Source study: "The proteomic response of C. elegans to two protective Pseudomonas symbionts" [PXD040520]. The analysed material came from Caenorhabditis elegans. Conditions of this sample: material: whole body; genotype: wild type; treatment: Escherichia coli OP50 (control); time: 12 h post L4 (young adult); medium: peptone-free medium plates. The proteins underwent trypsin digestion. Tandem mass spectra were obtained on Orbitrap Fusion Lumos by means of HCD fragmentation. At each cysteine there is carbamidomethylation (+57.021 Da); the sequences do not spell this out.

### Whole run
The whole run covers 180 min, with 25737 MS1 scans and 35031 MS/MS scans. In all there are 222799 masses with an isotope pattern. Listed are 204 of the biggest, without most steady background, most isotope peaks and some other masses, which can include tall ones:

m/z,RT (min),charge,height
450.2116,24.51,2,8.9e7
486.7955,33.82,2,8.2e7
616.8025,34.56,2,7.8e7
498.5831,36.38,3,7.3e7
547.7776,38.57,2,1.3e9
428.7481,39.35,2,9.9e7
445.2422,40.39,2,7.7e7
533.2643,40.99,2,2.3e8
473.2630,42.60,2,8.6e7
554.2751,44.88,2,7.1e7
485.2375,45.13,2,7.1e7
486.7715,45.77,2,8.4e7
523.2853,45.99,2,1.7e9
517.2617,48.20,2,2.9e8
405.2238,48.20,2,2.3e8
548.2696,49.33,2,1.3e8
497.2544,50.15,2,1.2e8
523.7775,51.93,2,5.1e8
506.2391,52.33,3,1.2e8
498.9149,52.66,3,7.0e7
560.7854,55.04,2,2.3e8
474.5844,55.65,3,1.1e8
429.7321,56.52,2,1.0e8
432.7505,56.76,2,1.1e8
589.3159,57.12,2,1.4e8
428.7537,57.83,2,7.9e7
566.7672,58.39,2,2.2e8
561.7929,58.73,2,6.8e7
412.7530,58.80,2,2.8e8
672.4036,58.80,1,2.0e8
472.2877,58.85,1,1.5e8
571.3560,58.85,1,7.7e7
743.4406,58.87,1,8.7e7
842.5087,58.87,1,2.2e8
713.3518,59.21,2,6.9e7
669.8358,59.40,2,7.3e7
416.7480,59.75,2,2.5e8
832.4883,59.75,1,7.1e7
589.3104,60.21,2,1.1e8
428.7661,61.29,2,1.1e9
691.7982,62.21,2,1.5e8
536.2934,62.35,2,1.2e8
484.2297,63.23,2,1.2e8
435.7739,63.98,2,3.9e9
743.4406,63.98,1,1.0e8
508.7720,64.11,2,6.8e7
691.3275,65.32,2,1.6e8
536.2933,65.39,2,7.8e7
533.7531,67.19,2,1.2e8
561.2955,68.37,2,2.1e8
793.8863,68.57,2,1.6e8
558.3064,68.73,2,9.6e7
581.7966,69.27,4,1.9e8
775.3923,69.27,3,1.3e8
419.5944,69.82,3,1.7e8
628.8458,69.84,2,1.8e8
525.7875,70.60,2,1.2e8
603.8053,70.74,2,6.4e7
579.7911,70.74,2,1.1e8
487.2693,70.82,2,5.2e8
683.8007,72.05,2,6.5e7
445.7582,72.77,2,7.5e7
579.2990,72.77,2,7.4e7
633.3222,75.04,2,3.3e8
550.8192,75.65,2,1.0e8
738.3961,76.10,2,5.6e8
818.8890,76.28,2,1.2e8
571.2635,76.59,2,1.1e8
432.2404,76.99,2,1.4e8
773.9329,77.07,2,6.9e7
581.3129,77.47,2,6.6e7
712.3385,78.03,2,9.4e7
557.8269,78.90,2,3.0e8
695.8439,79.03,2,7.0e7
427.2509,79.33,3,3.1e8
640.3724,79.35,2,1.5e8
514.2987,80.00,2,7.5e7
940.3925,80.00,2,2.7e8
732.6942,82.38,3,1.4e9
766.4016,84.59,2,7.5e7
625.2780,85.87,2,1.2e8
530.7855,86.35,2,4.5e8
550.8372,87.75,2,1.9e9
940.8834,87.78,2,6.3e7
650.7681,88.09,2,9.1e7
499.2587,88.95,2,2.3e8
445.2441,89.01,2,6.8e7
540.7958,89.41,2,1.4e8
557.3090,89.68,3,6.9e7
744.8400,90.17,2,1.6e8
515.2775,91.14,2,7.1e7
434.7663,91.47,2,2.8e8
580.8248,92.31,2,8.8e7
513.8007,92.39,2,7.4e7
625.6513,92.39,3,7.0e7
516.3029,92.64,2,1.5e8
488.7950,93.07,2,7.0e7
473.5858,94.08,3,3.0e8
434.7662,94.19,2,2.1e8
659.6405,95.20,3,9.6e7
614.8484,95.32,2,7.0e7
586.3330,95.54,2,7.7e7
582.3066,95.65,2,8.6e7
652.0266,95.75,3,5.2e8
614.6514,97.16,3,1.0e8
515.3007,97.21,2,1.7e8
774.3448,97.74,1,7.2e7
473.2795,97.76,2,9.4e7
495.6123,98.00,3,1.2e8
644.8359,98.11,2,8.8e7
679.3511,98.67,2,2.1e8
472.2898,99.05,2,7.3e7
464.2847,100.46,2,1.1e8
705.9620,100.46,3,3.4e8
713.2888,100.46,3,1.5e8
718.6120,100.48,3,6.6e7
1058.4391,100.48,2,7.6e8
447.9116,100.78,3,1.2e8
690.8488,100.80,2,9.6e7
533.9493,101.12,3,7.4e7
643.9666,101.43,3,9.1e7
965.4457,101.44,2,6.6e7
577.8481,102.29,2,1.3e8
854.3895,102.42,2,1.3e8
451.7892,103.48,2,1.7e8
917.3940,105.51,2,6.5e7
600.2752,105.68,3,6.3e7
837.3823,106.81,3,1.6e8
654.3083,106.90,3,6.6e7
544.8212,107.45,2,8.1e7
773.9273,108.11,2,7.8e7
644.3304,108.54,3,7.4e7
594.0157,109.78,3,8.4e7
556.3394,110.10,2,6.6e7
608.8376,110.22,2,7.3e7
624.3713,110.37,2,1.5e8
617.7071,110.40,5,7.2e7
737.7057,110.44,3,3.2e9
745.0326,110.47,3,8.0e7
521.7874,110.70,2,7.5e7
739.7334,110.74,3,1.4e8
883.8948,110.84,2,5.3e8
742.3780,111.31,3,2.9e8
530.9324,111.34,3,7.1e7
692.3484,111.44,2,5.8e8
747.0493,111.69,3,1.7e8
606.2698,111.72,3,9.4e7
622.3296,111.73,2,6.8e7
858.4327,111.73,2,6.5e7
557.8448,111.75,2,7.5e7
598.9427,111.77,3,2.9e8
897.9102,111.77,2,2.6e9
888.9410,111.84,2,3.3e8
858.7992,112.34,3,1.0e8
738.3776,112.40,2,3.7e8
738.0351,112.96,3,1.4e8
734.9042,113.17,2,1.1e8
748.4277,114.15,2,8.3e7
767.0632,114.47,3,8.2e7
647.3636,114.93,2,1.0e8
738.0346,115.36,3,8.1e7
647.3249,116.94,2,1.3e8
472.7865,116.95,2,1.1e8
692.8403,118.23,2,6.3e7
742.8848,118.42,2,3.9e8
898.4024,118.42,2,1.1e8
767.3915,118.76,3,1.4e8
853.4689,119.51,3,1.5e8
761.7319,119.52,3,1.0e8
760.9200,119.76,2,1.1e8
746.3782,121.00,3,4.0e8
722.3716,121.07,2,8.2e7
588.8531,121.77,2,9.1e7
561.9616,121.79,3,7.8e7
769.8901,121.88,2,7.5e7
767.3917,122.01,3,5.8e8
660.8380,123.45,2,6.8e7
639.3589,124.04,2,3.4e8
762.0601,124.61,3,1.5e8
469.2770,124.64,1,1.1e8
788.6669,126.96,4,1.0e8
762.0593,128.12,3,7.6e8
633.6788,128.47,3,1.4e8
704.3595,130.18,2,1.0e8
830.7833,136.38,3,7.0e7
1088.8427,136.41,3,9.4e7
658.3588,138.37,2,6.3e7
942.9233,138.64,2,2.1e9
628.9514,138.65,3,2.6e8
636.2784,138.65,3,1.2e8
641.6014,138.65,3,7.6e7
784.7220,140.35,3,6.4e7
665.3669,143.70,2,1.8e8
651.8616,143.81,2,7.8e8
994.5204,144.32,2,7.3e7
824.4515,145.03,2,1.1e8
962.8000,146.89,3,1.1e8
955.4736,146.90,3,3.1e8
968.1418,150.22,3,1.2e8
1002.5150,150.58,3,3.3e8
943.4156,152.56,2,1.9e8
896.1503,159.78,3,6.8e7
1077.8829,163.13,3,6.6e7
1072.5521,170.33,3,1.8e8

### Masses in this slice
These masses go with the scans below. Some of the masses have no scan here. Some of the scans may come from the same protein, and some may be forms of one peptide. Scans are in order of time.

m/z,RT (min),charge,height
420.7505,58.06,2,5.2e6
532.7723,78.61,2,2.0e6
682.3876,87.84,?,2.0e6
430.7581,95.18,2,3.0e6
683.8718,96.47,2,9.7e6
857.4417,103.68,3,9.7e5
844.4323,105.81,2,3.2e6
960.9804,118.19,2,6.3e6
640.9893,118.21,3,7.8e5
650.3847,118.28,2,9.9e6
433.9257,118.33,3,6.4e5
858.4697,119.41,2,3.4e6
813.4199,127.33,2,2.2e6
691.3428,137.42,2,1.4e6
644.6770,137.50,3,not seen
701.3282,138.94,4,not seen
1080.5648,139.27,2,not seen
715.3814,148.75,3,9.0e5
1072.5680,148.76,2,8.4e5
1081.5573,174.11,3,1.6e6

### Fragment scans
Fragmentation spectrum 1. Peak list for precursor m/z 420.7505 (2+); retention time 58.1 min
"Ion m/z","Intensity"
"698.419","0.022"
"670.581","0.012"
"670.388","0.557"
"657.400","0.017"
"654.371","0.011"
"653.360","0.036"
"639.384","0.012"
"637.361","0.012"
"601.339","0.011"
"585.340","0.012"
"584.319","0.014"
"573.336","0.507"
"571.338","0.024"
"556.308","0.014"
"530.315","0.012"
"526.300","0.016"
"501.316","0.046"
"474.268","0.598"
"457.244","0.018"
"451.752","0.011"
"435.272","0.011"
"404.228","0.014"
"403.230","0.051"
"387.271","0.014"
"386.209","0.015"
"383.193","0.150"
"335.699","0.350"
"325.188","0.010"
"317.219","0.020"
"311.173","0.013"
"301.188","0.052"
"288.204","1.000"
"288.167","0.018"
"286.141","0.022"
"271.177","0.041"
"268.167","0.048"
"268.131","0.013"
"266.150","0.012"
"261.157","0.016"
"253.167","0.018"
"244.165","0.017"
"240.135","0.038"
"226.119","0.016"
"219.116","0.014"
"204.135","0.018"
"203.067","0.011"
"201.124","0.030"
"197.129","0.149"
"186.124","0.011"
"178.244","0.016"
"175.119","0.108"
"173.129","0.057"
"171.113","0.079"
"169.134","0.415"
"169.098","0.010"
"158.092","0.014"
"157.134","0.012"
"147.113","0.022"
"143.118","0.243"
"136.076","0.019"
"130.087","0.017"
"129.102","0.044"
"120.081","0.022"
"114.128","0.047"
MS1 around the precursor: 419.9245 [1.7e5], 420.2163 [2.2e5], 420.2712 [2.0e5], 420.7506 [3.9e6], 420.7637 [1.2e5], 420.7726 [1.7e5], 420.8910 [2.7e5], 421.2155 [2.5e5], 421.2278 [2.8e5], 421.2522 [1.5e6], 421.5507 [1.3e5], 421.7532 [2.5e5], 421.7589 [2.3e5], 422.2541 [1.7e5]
ID: AVPVADLR
Confidence: firm
From: Cytochrome b-c1 complex subunit Rieske, mitochondrial (isp-1, O44512)
Matched peaks:
* 175.12 = y1
* 288.20 = y2
* 403.23 = y3
* 474.27 = y4
* 573.34 = y5
* 670.39 = y6
* 335.70 = y6++
* 171.11 = b2
* 268.17 = b3
* 158.09 = y1-NH3
* 271.18 = y2-NH3
* 386.21 = y3-NH3
* 457.24 = y4-NH3
* 556.31 = y5-NH3
* 653.36 = y6-NH3
* 143.12 = a2
* 169.13 = internal VP-CO
* 197.13 = internal VP
* 286.14 = internal VAD
* 383.19 = internal PVAD

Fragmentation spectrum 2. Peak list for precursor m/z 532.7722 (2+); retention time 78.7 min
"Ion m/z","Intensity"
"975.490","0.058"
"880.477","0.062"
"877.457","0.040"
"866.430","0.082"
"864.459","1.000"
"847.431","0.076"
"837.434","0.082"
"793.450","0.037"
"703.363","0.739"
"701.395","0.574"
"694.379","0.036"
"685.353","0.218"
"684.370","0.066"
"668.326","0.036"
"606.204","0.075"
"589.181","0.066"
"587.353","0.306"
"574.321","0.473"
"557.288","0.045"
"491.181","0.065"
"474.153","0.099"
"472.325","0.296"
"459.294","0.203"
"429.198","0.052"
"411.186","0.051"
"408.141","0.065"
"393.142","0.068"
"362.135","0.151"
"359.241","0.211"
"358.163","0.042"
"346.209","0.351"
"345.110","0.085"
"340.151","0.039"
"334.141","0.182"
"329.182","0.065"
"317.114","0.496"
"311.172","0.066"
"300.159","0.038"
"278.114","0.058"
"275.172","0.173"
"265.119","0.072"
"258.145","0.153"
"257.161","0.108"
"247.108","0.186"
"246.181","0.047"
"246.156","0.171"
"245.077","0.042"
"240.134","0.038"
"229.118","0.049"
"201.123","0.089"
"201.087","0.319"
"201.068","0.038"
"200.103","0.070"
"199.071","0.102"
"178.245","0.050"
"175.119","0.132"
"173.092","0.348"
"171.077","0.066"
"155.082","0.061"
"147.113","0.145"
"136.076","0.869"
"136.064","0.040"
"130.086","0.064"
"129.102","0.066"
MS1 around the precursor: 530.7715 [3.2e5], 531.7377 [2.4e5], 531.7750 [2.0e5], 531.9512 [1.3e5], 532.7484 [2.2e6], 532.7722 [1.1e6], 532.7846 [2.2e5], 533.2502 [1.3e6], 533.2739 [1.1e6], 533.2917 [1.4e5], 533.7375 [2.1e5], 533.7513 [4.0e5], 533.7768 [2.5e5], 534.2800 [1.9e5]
ID: AEYNDLLAR
Confidence: firm
From: Nuclear anchorage protein 1 (anc-1, Q9N4M4)
Matched peaks:
* 175.12 = y1
* 246.16 = y2
* 359.24 = y3
* 472.33 = y4
* 587.35 = y5
* 701.40 = y6
* 864.46 = y7
* 201.09 = b2
* 684.37 = y6-NH3
* 847.43 = y7-NH3
* 975.49 = y8-H2O
* 173.09 = a2
* 201.12 = internal DL-CO
* 229.12 = internal DL
* 278.11 = internal YN
* 393.14 = internal YND
* 136.08 = immonium Y

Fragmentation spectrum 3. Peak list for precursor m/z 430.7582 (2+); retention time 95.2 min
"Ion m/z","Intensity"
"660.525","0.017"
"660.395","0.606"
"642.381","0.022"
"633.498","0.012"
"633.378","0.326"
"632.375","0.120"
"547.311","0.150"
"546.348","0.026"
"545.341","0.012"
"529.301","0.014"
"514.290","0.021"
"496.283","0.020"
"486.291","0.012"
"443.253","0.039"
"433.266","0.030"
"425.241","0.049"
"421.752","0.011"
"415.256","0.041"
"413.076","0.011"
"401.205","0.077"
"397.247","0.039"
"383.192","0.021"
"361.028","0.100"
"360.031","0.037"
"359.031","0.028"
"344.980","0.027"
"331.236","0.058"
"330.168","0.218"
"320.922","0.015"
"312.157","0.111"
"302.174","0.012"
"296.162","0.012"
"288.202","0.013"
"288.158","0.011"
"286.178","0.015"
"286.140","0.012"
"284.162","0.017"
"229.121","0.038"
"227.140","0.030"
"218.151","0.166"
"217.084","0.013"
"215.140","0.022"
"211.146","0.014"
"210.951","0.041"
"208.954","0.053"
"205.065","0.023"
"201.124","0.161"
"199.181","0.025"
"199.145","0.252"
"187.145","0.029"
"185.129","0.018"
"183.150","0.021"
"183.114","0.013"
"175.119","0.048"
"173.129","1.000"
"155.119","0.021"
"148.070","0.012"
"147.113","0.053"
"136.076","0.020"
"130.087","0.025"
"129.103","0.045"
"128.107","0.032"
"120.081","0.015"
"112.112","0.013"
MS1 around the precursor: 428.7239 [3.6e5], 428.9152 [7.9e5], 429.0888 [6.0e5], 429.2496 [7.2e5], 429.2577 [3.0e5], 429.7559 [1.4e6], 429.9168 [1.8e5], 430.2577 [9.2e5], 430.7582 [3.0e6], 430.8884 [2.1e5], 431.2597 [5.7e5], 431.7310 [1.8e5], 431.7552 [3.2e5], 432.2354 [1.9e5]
ID: SILDTIAK
Confidence: good
From: Nuclear anchorage protein 1 (anc-1, Q9N4M4)
Matched peaks:
* 147.11 = y1
* 218.15 = y2
* 331.24 = y3
* 547.31 = y5
* 660.40 = y6
* 201.12 = b2
* 129.10 = y1-H2O
* 130.09 = y1-NH3
* 415.26 = y4-NH3
* 529.30 = y5-H2O
* 642.38 = y6-H2O
* 183.11 = b2-H2O
* 173.13 = a2
* 421.75 = p-H2O++
* 185.13 = internal IA
* 187.15 = internal TI-CO
* 215.14 = internal TI
* 217.08 = internal DT
* 229.12 = internal LD
* 286.18 = internal TIA
* 312.16 = internal LDT-H2O
* 330.17 = internal LDT
* 401.21 = internal DTIA
* 443.25 = internal ILDT

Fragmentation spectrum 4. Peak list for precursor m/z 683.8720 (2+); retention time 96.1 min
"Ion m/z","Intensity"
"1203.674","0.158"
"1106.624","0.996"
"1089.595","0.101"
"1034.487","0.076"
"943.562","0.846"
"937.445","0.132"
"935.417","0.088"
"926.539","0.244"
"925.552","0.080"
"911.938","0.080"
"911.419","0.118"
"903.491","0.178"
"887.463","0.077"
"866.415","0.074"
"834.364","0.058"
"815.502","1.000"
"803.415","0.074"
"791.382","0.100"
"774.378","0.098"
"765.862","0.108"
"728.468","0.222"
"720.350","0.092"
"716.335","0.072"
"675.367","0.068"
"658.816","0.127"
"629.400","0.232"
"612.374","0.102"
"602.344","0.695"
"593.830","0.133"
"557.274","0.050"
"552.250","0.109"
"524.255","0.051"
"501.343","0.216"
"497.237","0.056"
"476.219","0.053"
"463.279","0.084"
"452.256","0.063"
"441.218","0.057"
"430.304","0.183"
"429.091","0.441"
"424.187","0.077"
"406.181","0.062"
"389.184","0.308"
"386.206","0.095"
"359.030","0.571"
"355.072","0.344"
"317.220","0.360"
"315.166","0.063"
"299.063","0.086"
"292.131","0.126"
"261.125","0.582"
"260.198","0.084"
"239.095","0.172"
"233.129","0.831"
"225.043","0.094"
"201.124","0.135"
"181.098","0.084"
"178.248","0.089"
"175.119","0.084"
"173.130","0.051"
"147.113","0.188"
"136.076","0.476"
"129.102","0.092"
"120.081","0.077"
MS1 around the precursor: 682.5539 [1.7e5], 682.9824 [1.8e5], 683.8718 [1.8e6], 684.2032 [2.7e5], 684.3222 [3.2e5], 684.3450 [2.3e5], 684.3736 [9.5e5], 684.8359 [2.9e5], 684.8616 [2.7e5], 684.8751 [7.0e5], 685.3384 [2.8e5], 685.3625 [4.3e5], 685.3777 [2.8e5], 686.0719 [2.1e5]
ID: YPYQSVQAIGLK
Confidence: firm
From: Galectin (lec-10, G5EBV4)
Matched peaks:
* 147.11 = y1
* 260.20 = y2
* 317.22 = y3
* 430.30 = y4
* 501.34 = y5
* 629.40 = y6
* 728.47 = y7
* 815.50 = y8
* 943.56 = y9
* 1106.62 = y10
* 1203.67 = y11
* 602.34 = y11++
* 261.13 = b2
* 424.19 = b3
* 552.25 = b4
* 866.42 = b7
* 937.45 = b8
* 129.10 = y1-H2O
* 612.37 = y6-NH3
* 925.55 = y9-H2O
* 926.54 = y9-NH3
* 463.28 = y9-H2O++
* 1089.60 = y10-NH3
* 593.83 = y11-NH3++
* 406.18 = b3-H2O
* 233.13 = a2
* 524.26 = a4
* 675.37 = p-NH3++
* 292.13 = internal YQ
* 315.17 = internal QSV
* 386.21 = internal SVQA
* 389.18 = internal PYQ
* 476.22 = internal PYQS
* 136.08 = immonium Y

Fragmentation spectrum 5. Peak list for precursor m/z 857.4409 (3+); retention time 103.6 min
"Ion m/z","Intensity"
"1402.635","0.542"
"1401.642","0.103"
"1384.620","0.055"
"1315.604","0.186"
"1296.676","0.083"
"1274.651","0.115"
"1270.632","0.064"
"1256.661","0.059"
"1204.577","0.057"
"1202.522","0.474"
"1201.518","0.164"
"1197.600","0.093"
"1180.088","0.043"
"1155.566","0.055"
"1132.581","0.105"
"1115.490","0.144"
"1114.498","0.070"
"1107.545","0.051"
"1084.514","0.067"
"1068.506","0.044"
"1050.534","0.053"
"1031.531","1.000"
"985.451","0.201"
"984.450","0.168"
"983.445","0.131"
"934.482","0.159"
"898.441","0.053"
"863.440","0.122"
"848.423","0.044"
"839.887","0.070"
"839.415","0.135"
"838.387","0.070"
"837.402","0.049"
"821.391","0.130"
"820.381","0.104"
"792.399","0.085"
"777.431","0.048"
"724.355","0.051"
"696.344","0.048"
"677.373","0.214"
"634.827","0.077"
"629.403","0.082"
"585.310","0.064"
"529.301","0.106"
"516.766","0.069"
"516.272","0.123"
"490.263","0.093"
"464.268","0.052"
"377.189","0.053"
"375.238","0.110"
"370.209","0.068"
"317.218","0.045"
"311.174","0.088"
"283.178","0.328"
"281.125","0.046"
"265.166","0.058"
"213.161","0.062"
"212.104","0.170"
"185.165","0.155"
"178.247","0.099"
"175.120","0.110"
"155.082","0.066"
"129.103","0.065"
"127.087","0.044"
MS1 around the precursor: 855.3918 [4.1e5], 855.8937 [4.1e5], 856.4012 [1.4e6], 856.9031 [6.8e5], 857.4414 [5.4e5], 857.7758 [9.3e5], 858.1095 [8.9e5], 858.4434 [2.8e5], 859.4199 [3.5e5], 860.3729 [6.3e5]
ID: VISGSQQHVNFVAATPAADNVAAFR
Confidence: firm
From: Cytochrome b-c1 complex subunit Rieske, mitochondrial (isp-1, O44512)
Matched peaks:
* 175.12 = y1
* 464.27 = y4
* 677.37 = y6
* 792.40 = y7
* 863.44 = y8
* 934.48 = y9
* 1031.53 = y10
* 516.27 = y10++
* 1132.58 = y11
* 1274.65 = y13
* 1107.55 = y21++
* 213.16 = b2
* 1050.53 = b10
* 1197.60 = b11
* 1296.68 = b12
* 1256.66 = y13-H2O
* 516.77 = b10-H2O++
* 185.17 = a2
Looks chimeric with: GPGVSLSMYNTDDSIR/2 at m/z 856.40, with b2 155.08, b3 212.10, b4 311.17, y3 375.24, y4 490.26, y7 820.38, y8 983.45, y10 1201.52, y12 1401.64

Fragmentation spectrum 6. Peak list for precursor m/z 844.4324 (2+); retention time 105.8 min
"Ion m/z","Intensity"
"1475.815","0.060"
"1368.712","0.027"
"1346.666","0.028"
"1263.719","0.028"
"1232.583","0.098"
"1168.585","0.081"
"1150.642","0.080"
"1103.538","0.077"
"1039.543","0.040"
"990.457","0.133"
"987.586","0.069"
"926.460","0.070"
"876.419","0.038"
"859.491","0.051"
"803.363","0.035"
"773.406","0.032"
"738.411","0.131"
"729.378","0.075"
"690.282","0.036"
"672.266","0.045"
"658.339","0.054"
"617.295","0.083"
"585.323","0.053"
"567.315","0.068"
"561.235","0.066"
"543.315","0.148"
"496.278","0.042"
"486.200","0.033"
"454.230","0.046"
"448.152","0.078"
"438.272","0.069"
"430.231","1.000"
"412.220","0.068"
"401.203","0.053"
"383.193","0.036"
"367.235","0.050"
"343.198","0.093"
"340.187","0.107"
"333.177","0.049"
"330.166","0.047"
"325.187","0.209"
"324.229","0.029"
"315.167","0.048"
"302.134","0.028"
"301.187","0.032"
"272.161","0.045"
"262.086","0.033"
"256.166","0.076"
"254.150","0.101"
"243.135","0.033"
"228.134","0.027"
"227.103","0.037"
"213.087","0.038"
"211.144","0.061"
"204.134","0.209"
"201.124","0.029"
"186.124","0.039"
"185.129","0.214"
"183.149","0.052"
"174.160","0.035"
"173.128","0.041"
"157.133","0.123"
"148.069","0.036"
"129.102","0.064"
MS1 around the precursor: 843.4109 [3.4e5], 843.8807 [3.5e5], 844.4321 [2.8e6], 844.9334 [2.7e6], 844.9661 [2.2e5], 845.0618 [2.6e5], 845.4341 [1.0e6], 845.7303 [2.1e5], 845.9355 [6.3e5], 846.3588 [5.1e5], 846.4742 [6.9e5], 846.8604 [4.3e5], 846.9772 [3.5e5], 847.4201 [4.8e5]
ID: ALASIEINM(ox)ADIPEGK
Confidence: firm
From: Cytochrome b-c1 complex subunit Rieske, mitochondrial (isp-1, O44512)
Matched peaks:
* 204.13 = y2
* 333.18 = y3
* 430.23 = y4
* 543.32 = y5
* 658.34 = y6
* 729.38 = y7
* 876.42 = y8
* 990.46 = y9
* 1103.54 = y10
* 1232.58 = y11
* 185.13 = b2
* 256.17 = b3
* 343.20 = b4
* 585.32 = b6
* 129.10 = y1-H2O
* 186.12 = y2-H2O
* 315.17 = y3-H2O
* 412.22 = y4-H2O
* 926.46 = y9-CH4SO
* 1039.54 = y10-CH4SO
* 1168.59 = y11-CH4SO
* 325.19 = b4-H2O
* 438.27 = b5-H2O
* 567.32 = b6-H2O
* 157.13 = a2
* 173.13 = internal SI-CO
* 183.15 = internal IP-CO
* 201.12 = internal SI
* 211.14 = internal IP
* 227.10 = internal PE
* 228.13 = internal IN
* 243.14 = internal IE
* 254.15 = internal LAS-H2O
* 262.09 = internal NM(ox)
* 272.16 = internal LAS
* 330.17 = internal SIE
* 340.19 = internal IPE
* 401.20 = internal ASIE
* 448.15 = internal NM(ox)AD

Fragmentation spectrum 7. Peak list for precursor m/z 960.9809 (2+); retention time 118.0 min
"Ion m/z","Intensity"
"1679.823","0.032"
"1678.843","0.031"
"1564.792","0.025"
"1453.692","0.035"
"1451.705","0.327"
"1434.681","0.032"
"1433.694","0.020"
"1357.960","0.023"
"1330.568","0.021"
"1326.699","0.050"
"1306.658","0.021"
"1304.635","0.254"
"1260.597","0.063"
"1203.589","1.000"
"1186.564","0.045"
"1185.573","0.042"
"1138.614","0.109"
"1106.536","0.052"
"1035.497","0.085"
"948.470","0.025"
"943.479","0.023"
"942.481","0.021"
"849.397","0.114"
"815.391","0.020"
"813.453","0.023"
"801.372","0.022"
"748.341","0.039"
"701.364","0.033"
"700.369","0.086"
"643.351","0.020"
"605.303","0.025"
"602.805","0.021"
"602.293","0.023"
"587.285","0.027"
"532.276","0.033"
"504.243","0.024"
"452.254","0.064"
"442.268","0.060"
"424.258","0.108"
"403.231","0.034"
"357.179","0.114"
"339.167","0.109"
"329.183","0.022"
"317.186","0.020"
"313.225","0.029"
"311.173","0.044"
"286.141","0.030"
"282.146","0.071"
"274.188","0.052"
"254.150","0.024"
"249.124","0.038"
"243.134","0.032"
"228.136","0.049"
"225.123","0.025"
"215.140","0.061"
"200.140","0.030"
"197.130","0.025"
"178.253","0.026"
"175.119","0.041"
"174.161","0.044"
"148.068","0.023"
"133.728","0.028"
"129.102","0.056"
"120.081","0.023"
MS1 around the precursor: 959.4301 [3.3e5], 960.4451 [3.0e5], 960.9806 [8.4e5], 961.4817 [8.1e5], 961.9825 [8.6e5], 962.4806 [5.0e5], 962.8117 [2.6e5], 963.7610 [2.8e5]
ID: EIGGIFTPASVTSEEEVR
Confidence: firm
From: 3-hydroxyacyl-CoA dehydrogenase type-2 (ard-1, Q19102)
Matched peaks:
* 175.12 = y1
* 274.19 = y2
* 403.23 = y3
* 532.28 = y4
* 849.40 = y7
* 948.47 = y8
* 1035.50 = y9
* 1106.54 = y10
* 1203.59 = y11
* 602.29 = y11++
* 1304.64 = y12
* 1451.71 = y13
* 1564.79 = y14
* 1678.84 = y16
* 243.13 = b2
* 357.18 = b4
* 1185.57 = y11-H2O
* 1186.56 = y11-NH3
* 1433.69 = y13-H2O
* 1434.68 = y13-NH3
* 225.12 = b2-H2O
* 282.15 = b3-H2O
* 339.17 = b4-H2O
* 452.25 = b5-H2O
* 700.37 = b7-H2O
* 215.14 = a2
* 329.18 = a4
* 228.14 = internal IGG
* 249.12 = internal FT
* 120.08 = immonium F
Looks chimeric with: GVEYFSTPVELGPNGVEK/2 at m/z 961.48, with b3 286.14, y8 813.45, y11 1138.61, y13 1326.70

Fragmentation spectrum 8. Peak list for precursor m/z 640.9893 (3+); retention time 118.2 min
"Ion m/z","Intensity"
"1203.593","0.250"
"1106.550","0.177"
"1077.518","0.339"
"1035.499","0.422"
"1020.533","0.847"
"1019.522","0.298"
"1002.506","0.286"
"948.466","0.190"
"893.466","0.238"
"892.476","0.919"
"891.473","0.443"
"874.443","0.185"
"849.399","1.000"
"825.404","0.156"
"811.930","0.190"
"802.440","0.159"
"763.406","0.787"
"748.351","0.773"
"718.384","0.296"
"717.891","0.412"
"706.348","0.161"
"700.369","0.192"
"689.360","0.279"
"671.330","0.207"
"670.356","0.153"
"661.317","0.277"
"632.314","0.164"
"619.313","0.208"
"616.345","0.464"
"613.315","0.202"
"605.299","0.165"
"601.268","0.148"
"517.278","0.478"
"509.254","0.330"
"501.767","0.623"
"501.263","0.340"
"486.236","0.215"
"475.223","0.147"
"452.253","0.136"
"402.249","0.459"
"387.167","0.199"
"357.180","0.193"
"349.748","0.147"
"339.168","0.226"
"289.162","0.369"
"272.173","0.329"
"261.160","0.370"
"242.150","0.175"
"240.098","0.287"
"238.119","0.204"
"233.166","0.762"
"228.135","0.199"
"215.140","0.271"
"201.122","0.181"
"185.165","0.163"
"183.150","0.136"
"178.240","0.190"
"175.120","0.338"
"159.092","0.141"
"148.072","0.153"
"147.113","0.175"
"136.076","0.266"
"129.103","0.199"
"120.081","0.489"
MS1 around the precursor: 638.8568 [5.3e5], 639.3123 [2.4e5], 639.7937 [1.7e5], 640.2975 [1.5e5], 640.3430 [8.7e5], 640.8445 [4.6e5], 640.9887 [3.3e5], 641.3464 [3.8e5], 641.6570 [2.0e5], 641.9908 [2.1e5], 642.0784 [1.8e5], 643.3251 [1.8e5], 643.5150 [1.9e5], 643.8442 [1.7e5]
Same neutral mass as scan 7, in a different charge state and at about the same time. The peaks in common include that scan's b4, y1, y7, y8, y9, y10 and y11.
ID: EIGGIFTPASVTSEEEVR
Confidence: firm
From: 3-hydroxyacyl-CoA dehydrogenase type-2 (ard-1, Q19102)
Matched peaks:
* 175.12 = y1
* 661.32 = y5
* 748.35 = y6
* 849.40 = y7
* 948.47 = y8
* 1035.50 = y9
* 1106.55 = y10
* 1203.59 = y11
* 357.18 = b4
* 718.38 = b7
* 509.25 = y9-H2O++
* 339.17 = b4-H2O
* 452.25 = b5-H2O
* 700.37 = b7-H2O
* 215.14 = a2
* 228.14 = internal IGG
* 120.08 = immonium F
Looks chimeric with: FLQQFVDIGGR/2 at m/z 640.34, with b2 261.16, y3 289.16, y4 402.25, b4 517.28, y6 616.35, y8 891.47

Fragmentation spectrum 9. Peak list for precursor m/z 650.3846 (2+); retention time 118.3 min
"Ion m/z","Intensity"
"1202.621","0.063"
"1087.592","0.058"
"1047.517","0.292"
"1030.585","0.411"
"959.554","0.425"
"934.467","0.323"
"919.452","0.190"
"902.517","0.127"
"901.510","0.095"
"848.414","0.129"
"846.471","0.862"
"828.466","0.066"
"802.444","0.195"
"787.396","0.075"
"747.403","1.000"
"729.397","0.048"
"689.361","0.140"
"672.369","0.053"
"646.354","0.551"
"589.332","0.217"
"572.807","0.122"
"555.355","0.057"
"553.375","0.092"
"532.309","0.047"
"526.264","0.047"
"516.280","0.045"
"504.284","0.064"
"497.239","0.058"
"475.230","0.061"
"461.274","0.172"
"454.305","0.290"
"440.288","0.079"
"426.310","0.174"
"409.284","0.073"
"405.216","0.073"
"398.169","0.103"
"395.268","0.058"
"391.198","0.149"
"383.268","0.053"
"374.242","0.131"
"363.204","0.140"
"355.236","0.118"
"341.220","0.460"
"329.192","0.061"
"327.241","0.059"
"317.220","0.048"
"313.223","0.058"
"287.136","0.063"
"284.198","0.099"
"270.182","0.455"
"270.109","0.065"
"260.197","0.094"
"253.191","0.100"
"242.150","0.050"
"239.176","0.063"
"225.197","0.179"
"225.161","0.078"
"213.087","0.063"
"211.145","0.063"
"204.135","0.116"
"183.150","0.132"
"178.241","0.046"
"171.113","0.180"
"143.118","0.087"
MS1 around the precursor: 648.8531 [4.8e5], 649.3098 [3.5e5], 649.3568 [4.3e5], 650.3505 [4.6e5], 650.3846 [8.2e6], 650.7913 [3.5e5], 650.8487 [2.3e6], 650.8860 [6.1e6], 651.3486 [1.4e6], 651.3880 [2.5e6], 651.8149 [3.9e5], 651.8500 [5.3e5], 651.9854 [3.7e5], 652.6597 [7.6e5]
ID: GLVALVTGGASGLGK
Confidence: firm
From: 3-hydroxyacyl-CoA dehydrogenase type-2 (ard-1, Q19102)
Matched peaks:
* 204.14 = y2
* 317.22 = y3
* 374.24 = y4
* 461.27 = y5
* 532.31 = y6
* 589.33 = y7
* 646.35 = y8
* 747.40 = y9
* 846.47 = y10
* 959.55 = y11
* 1030.59 = y12
* 171.11 = b2
* 270.18 = b3
* 341.22 = b4
* 454.31 = b5
* 553.38 = b6
* 729.40 = y9-H2O
* 828.47 = y10-H2O
* 143.12 = a2
* 313.22 = a4
* 426.31 = a5
* 284.20 = internal LVA
* 287.14 = internal TGGA
* 383.27 = internal VALV

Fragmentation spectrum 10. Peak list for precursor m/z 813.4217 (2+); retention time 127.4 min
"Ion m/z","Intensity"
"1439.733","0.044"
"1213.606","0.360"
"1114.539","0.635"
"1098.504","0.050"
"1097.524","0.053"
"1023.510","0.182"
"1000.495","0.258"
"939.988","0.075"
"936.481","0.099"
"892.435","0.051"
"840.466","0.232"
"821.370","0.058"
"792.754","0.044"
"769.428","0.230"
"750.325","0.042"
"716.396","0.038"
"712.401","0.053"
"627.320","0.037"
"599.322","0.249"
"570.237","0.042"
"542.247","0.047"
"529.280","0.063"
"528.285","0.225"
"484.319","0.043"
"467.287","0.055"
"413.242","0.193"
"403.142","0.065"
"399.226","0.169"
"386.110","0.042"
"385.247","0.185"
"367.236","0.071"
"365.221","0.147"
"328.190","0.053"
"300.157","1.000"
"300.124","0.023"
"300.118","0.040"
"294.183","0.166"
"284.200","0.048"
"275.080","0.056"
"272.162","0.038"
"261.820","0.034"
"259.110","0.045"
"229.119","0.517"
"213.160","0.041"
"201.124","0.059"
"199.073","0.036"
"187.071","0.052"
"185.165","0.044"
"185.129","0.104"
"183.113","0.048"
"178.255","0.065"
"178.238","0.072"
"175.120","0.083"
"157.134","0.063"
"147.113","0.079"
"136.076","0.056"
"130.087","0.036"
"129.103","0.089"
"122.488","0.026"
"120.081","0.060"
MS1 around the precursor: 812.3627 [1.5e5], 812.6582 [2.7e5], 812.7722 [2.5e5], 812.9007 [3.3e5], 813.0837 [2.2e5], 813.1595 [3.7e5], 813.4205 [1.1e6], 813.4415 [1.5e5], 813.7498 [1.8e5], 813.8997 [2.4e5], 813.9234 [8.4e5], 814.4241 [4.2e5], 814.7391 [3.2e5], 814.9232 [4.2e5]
ID: LDALVNCAGIAYAFK
Confidence: firm
From: 3-hydroxyacyl-CoA dehydrogenase type-2 (ard-1, Q19102)
Matched peaks:
* 147.11 = y1
* 294.18 = y2
* 365.22 = y3
* 528.29 = y4
* 599.32 = y5
* 712.40 = y6
* 769.43 = y7
* 840.47 = y8
* 1000.50 = y9
* 1114.54 = y10
* 1213.61 = y11
* 229.12 = b2
* 300.16 = b3
* 413.24 = b4
* 129.10 = y1-H2O
* 130.09 = y1-NH3
* 201.12 = a2
* 272.16 = a3
* 385.25 = a4
* 157.13 = internal AL-CO
* 185.13 = internal AL
* 185.17 = internal LV-CO
* 187.07 = internal DA
* 213.16 = internal LV
* 275.08 = internal NC
* 284.20 = internal ALV
* 399.23 = internal DALV
* 403.14 = internal NCAG
* 120.08 = immonium F
* 136.08 = immonium Y

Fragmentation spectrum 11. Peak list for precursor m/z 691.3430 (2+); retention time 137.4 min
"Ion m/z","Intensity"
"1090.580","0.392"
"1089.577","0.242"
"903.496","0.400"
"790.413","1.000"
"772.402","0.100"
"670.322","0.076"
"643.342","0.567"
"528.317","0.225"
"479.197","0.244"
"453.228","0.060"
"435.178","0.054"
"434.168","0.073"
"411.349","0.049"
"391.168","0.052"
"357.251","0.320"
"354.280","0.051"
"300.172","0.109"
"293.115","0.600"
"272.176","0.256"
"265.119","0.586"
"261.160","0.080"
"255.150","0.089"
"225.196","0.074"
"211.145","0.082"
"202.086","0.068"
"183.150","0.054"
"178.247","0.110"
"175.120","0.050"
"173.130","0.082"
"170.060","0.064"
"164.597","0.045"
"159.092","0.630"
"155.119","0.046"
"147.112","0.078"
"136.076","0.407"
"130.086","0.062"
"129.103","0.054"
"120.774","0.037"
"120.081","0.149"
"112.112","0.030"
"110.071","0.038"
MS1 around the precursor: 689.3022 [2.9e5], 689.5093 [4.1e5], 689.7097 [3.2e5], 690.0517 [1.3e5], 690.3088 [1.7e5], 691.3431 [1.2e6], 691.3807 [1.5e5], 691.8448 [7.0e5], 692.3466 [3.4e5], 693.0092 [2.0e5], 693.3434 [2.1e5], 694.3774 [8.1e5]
ID: no reliable match

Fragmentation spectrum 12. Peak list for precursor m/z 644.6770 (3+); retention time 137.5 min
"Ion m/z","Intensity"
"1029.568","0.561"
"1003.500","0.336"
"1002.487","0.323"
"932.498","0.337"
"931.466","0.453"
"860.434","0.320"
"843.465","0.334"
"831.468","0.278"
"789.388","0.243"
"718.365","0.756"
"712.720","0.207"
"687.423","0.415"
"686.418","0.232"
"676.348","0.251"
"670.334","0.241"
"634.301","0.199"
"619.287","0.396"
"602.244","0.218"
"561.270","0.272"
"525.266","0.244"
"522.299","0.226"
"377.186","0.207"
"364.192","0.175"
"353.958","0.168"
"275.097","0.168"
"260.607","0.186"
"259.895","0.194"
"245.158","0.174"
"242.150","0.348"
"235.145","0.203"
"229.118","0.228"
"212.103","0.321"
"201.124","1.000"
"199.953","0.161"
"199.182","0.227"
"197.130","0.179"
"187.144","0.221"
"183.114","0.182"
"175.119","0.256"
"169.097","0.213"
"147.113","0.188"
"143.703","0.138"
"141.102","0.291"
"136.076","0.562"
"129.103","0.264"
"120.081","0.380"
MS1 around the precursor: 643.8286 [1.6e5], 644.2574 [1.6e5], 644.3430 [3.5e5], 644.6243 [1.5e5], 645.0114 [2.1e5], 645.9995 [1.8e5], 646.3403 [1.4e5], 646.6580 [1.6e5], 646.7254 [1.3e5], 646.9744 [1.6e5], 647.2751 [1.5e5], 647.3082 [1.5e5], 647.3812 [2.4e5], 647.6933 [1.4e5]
ID: IQYEALIVAAAAVNQSDR
Confidence: firm
From: Multifunctional methyltransferase subunit TRM112-like protein (C04H5.1, O45241)
Matched peaks:
* 175.12 = y1
* 619.29 = y5
* 789.39 = y7
* 860.43 = y8
* 931.47 = y9
* 1002.49 = y10
* 242.15 = b2
* 718.37 = b6
* 831.47 = b7
* 602.24 = y5-NH3
* 136.08 = immonium Y

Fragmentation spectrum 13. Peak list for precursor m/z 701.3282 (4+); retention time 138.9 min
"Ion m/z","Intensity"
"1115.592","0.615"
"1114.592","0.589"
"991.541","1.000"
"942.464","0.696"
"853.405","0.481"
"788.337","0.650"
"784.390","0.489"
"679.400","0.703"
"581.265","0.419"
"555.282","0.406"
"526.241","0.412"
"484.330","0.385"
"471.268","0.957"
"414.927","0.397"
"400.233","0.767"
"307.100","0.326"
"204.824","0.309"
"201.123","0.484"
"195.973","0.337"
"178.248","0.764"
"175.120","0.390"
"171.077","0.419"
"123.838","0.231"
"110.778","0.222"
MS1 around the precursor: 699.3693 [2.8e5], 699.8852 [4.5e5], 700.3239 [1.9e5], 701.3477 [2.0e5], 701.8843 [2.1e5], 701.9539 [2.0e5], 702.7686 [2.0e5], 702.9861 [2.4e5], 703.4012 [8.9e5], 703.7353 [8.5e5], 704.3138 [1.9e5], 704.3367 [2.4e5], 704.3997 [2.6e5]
ID: unassigned

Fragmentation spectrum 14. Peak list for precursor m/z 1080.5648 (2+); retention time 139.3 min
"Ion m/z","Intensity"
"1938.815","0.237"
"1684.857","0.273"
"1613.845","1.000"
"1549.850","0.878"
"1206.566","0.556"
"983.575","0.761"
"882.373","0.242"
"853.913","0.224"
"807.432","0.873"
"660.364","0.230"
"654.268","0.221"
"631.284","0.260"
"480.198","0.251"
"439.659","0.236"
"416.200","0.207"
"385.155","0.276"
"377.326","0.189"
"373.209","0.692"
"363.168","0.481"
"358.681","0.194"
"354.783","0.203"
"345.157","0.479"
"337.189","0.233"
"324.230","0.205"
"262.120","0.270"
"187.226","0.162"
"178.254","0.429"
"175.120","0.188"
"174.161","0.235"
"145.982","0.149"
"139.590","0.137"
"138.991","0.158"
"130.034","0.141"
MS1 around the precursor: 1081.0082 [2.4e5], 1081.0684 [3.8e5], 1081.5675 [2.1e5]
ID: FNTIAPGLM(ox)DTPLLSSLPEK
Confidence: good
From: 3-hydroxyacyl-CoA dehydrogenase type-2 (ard-1, Q19102)
Matched peaks:
* 373.21 = y3
* 660.36 = y6
* 983.58 = y9
* 1613.85 = y15
* 807.43 = y15++
* 1684.86 = y16
* 262.12 = b2
* 363.17 = b3
* 1549.85 = y15-CH4SO
* 345.16 = b3-H2O
* 324.23 = internal PLL

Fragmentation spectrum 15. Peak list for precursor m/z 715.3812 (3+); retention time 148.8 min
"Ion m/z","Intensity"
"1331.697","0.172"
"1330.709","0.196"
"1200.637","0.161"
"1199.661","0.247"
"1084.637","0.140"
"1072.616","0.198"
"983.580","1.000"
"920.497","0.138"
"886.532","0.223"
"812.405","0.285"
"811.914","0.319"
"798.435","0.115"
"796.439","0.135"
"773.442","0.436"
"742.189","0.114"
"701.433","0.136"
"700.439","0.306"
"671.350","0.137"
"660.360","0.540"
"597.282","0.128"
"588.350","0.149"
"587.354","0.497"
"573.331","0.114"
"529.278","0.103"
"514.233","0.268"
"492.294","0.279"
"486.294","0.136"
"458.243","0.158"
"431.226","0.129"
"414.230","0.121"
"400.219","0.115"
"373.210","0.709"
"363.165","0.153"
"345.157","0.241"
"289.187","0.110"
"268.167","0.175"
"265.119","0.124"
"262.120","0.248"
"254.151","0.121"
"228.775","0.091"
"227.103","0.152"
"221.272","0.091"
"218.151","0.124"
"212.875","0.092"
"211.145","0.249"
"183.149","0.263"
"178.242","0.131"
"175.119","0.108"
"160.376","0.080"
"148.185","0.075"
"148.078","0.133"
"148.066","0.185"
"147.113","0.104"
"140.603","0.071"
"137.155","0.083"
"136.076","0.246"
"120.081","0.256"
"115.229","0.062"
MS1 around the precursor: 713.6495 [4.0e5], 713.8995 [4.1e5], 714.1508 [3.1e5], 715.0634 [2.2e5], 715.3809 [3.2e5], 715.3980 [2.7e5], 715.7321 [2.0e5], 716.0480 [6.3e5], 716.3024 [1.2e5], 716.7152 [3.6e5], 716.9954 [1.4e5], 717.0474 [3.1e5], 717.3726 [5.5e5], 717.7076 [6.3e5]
Relative to scan 14, this peptide measures about 15.99 Da lighter. The peaks in common include scan 14's b2, b3, y3, y6 and y9.
ID: FNTIAPGLMDTPLLSSLPEK
Confidence: firm
From: 3-hydroxyacyl-CoA dehydrogenase type-2 (ard-1, Q19102)
Matched peaks:
* 147.11 = y1
* 373.21 = y3
* 486.29 = y4
* 573.33 = y5
* 660.36 = y6
* 773.44 = y7
* 886.53 = y8
* 983.58 = y9
* 492.29 = y9++
* 1084.64 = y10
* 1199.66 = y11
* 1330.71 = y12
* 262.12 = b2
* 363.17 = b3
* 345.16 = b3-H2O
* 458.24 = b4-H2O
* 529.28 = b5-H2O
* 796.44 = b8-H2O
* 183.15 = internal PL-CO
* 211.15 = internal PL
* 227.10 = internal PE
* 268.17 = internal PGL
* 400.22 = internal NTIA
* 514.23 = internal PGLMD
* 120.08 = immonium F

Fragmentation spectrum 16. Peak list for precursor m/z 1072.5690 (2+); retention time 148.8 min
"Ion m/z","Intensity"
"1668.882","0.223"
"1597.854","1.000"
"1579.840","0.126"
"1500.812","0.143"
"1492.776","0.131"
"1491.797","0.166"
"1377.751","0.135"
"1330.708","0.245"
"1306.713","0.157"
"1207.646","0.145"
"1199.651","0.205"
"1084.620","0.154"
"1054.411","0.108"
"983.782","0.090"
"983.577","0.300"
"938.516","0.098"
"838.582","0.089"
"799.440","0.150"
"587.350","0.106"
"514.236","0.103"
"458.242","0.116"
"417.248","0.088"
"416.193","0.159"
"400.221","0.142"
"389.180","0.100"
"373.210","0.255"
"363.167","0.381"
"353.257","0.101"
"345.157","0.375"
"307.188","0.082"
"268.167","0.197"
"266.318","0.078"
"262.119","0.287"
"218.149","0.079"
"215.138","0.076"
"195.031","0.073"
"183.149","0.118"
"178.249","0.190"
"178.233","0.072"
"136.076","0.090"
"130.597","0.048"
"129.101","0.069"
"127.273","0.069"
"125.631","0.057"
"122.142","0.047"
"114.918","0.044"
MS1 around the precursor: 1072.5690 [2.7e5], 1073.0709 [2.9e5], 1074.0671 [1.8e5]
The same neutral mass as scan 15, in a different charge state and at about the same time. Shared peaks include scan 15's b2, b3, y3, y9, y10, y11 and y12.
ID: FNTIAPGLMDTPLLSSLPEK
Confidence: firm
From: 3-hydroxyacyl-CoA dehydrogenase type-2 (ard-1, Q19102)
Matched peaks:
* 373.21 = y3
* 983.58 = y9
* 1084.62 = y10
* 1199.65 = y11
* 1330.71 = y12
* 1500.81 = y14
* 1597.85 = y15
* 799.44 = y15++
* 1668.88 = y16
* 262.12 = b2
* 363.17 = b3
* 129.10 = y1-H2O
* 1579.84 = y15-H2O
* 345.16 = b3-H2O
* 458.24 = b4-H2O
* 215.14 = internal TI
* 268.17 = internal PGL
* 400.22 = internal NTIA
* 514.24 = internal PGLMD

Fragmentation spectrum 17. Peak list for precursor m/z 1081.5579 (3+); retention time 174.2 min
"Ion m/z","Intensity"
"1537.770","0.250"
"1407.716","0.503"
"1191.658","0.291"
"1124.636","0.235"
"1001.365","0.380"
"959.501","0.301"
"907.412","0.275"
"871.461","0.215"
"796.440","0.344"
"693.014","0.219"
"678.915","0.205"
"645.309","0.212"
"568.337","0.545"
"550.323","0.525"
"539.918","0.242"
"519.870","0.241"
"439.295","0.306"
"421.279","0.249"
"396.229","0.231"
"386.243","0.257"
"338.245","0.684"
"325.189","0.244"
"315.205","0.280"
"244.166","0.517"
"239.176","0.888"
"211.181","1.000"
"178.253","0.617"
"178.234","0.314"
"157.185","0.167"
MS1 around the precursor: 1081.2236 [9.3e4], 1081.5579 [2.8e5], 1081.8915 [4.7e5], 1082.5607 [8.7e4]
ID: unidentified

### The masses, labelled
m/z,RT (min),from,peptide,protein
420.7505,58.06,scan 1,AVPVADLR,isp-1
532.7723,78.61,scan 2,AEYNDLLAR,anc-1
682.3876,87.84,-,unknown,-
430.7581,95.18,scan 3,SILDTIAK,anc-1
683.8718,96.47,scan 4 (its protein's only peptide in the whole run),YPYQSVQAIGLK,lec-10 (rests on one peptide)
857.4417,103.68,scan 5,VISGSQQHVNFVAATPAADNVAAFR,isp-1
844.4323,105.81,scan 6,ALASIEINM(ox)ADIPEGK,isp-1
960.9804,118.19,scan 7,EIGGIFTPASVTSEEEVR,ard-1
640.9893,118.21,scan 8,EIGGIFTPASVTSEEEVR,ard-1
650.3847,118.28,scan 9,GLVALVTGGASGLGK,ard-1
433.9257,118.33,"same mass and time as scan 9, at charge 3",GLVALVTGGASGLGK,ard-1
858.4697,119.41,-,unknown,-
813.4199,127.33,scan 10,LDALVNCAGIAYAFK,ard-1
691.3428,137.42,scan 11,unknown,-
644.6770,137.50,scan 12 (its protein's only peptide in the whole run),IQYEALIVAAAAVNQSDR,C04H5.1 (rests on one peptide)
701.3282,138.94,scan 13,unknown,-
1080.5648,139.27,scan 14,FNTIAPGLM(ox)DTPLLSSLPEK,ard-1
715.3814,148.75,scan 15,FNTIAPGLMDTPLLSSLPEK,ard-1
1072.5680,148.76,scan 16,FNTIAPGLMDTPLLSSLPEK,ard-1
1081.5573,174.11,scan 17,unknown,-

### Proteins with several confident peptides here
- Scans 1, 5 and 6: 3 peptides of Cytochrome b-c1 complex subunit Rieske, mitochondrial (isp-1, O44512). These scans cover residues 14-38, 149-164 and 190-197 of its 276 residues.
- Scans 2 and 3: 2 peptides of Nuclear anchorage protein 1 (anc-1, Q9N4M4). These scans cover residues 3516-3524 and 3769-3776 of its 8545 residues.
- Scans 7, 8, 9, 10, 14, 15 and 16: 4 peptides of 3-hydroxyacyl-CoA dehydrogenase type-2 (ard-1, Q19102). These scans cover residues 9-23, 52-69, 82-96 and 190-209 of its 258 residues.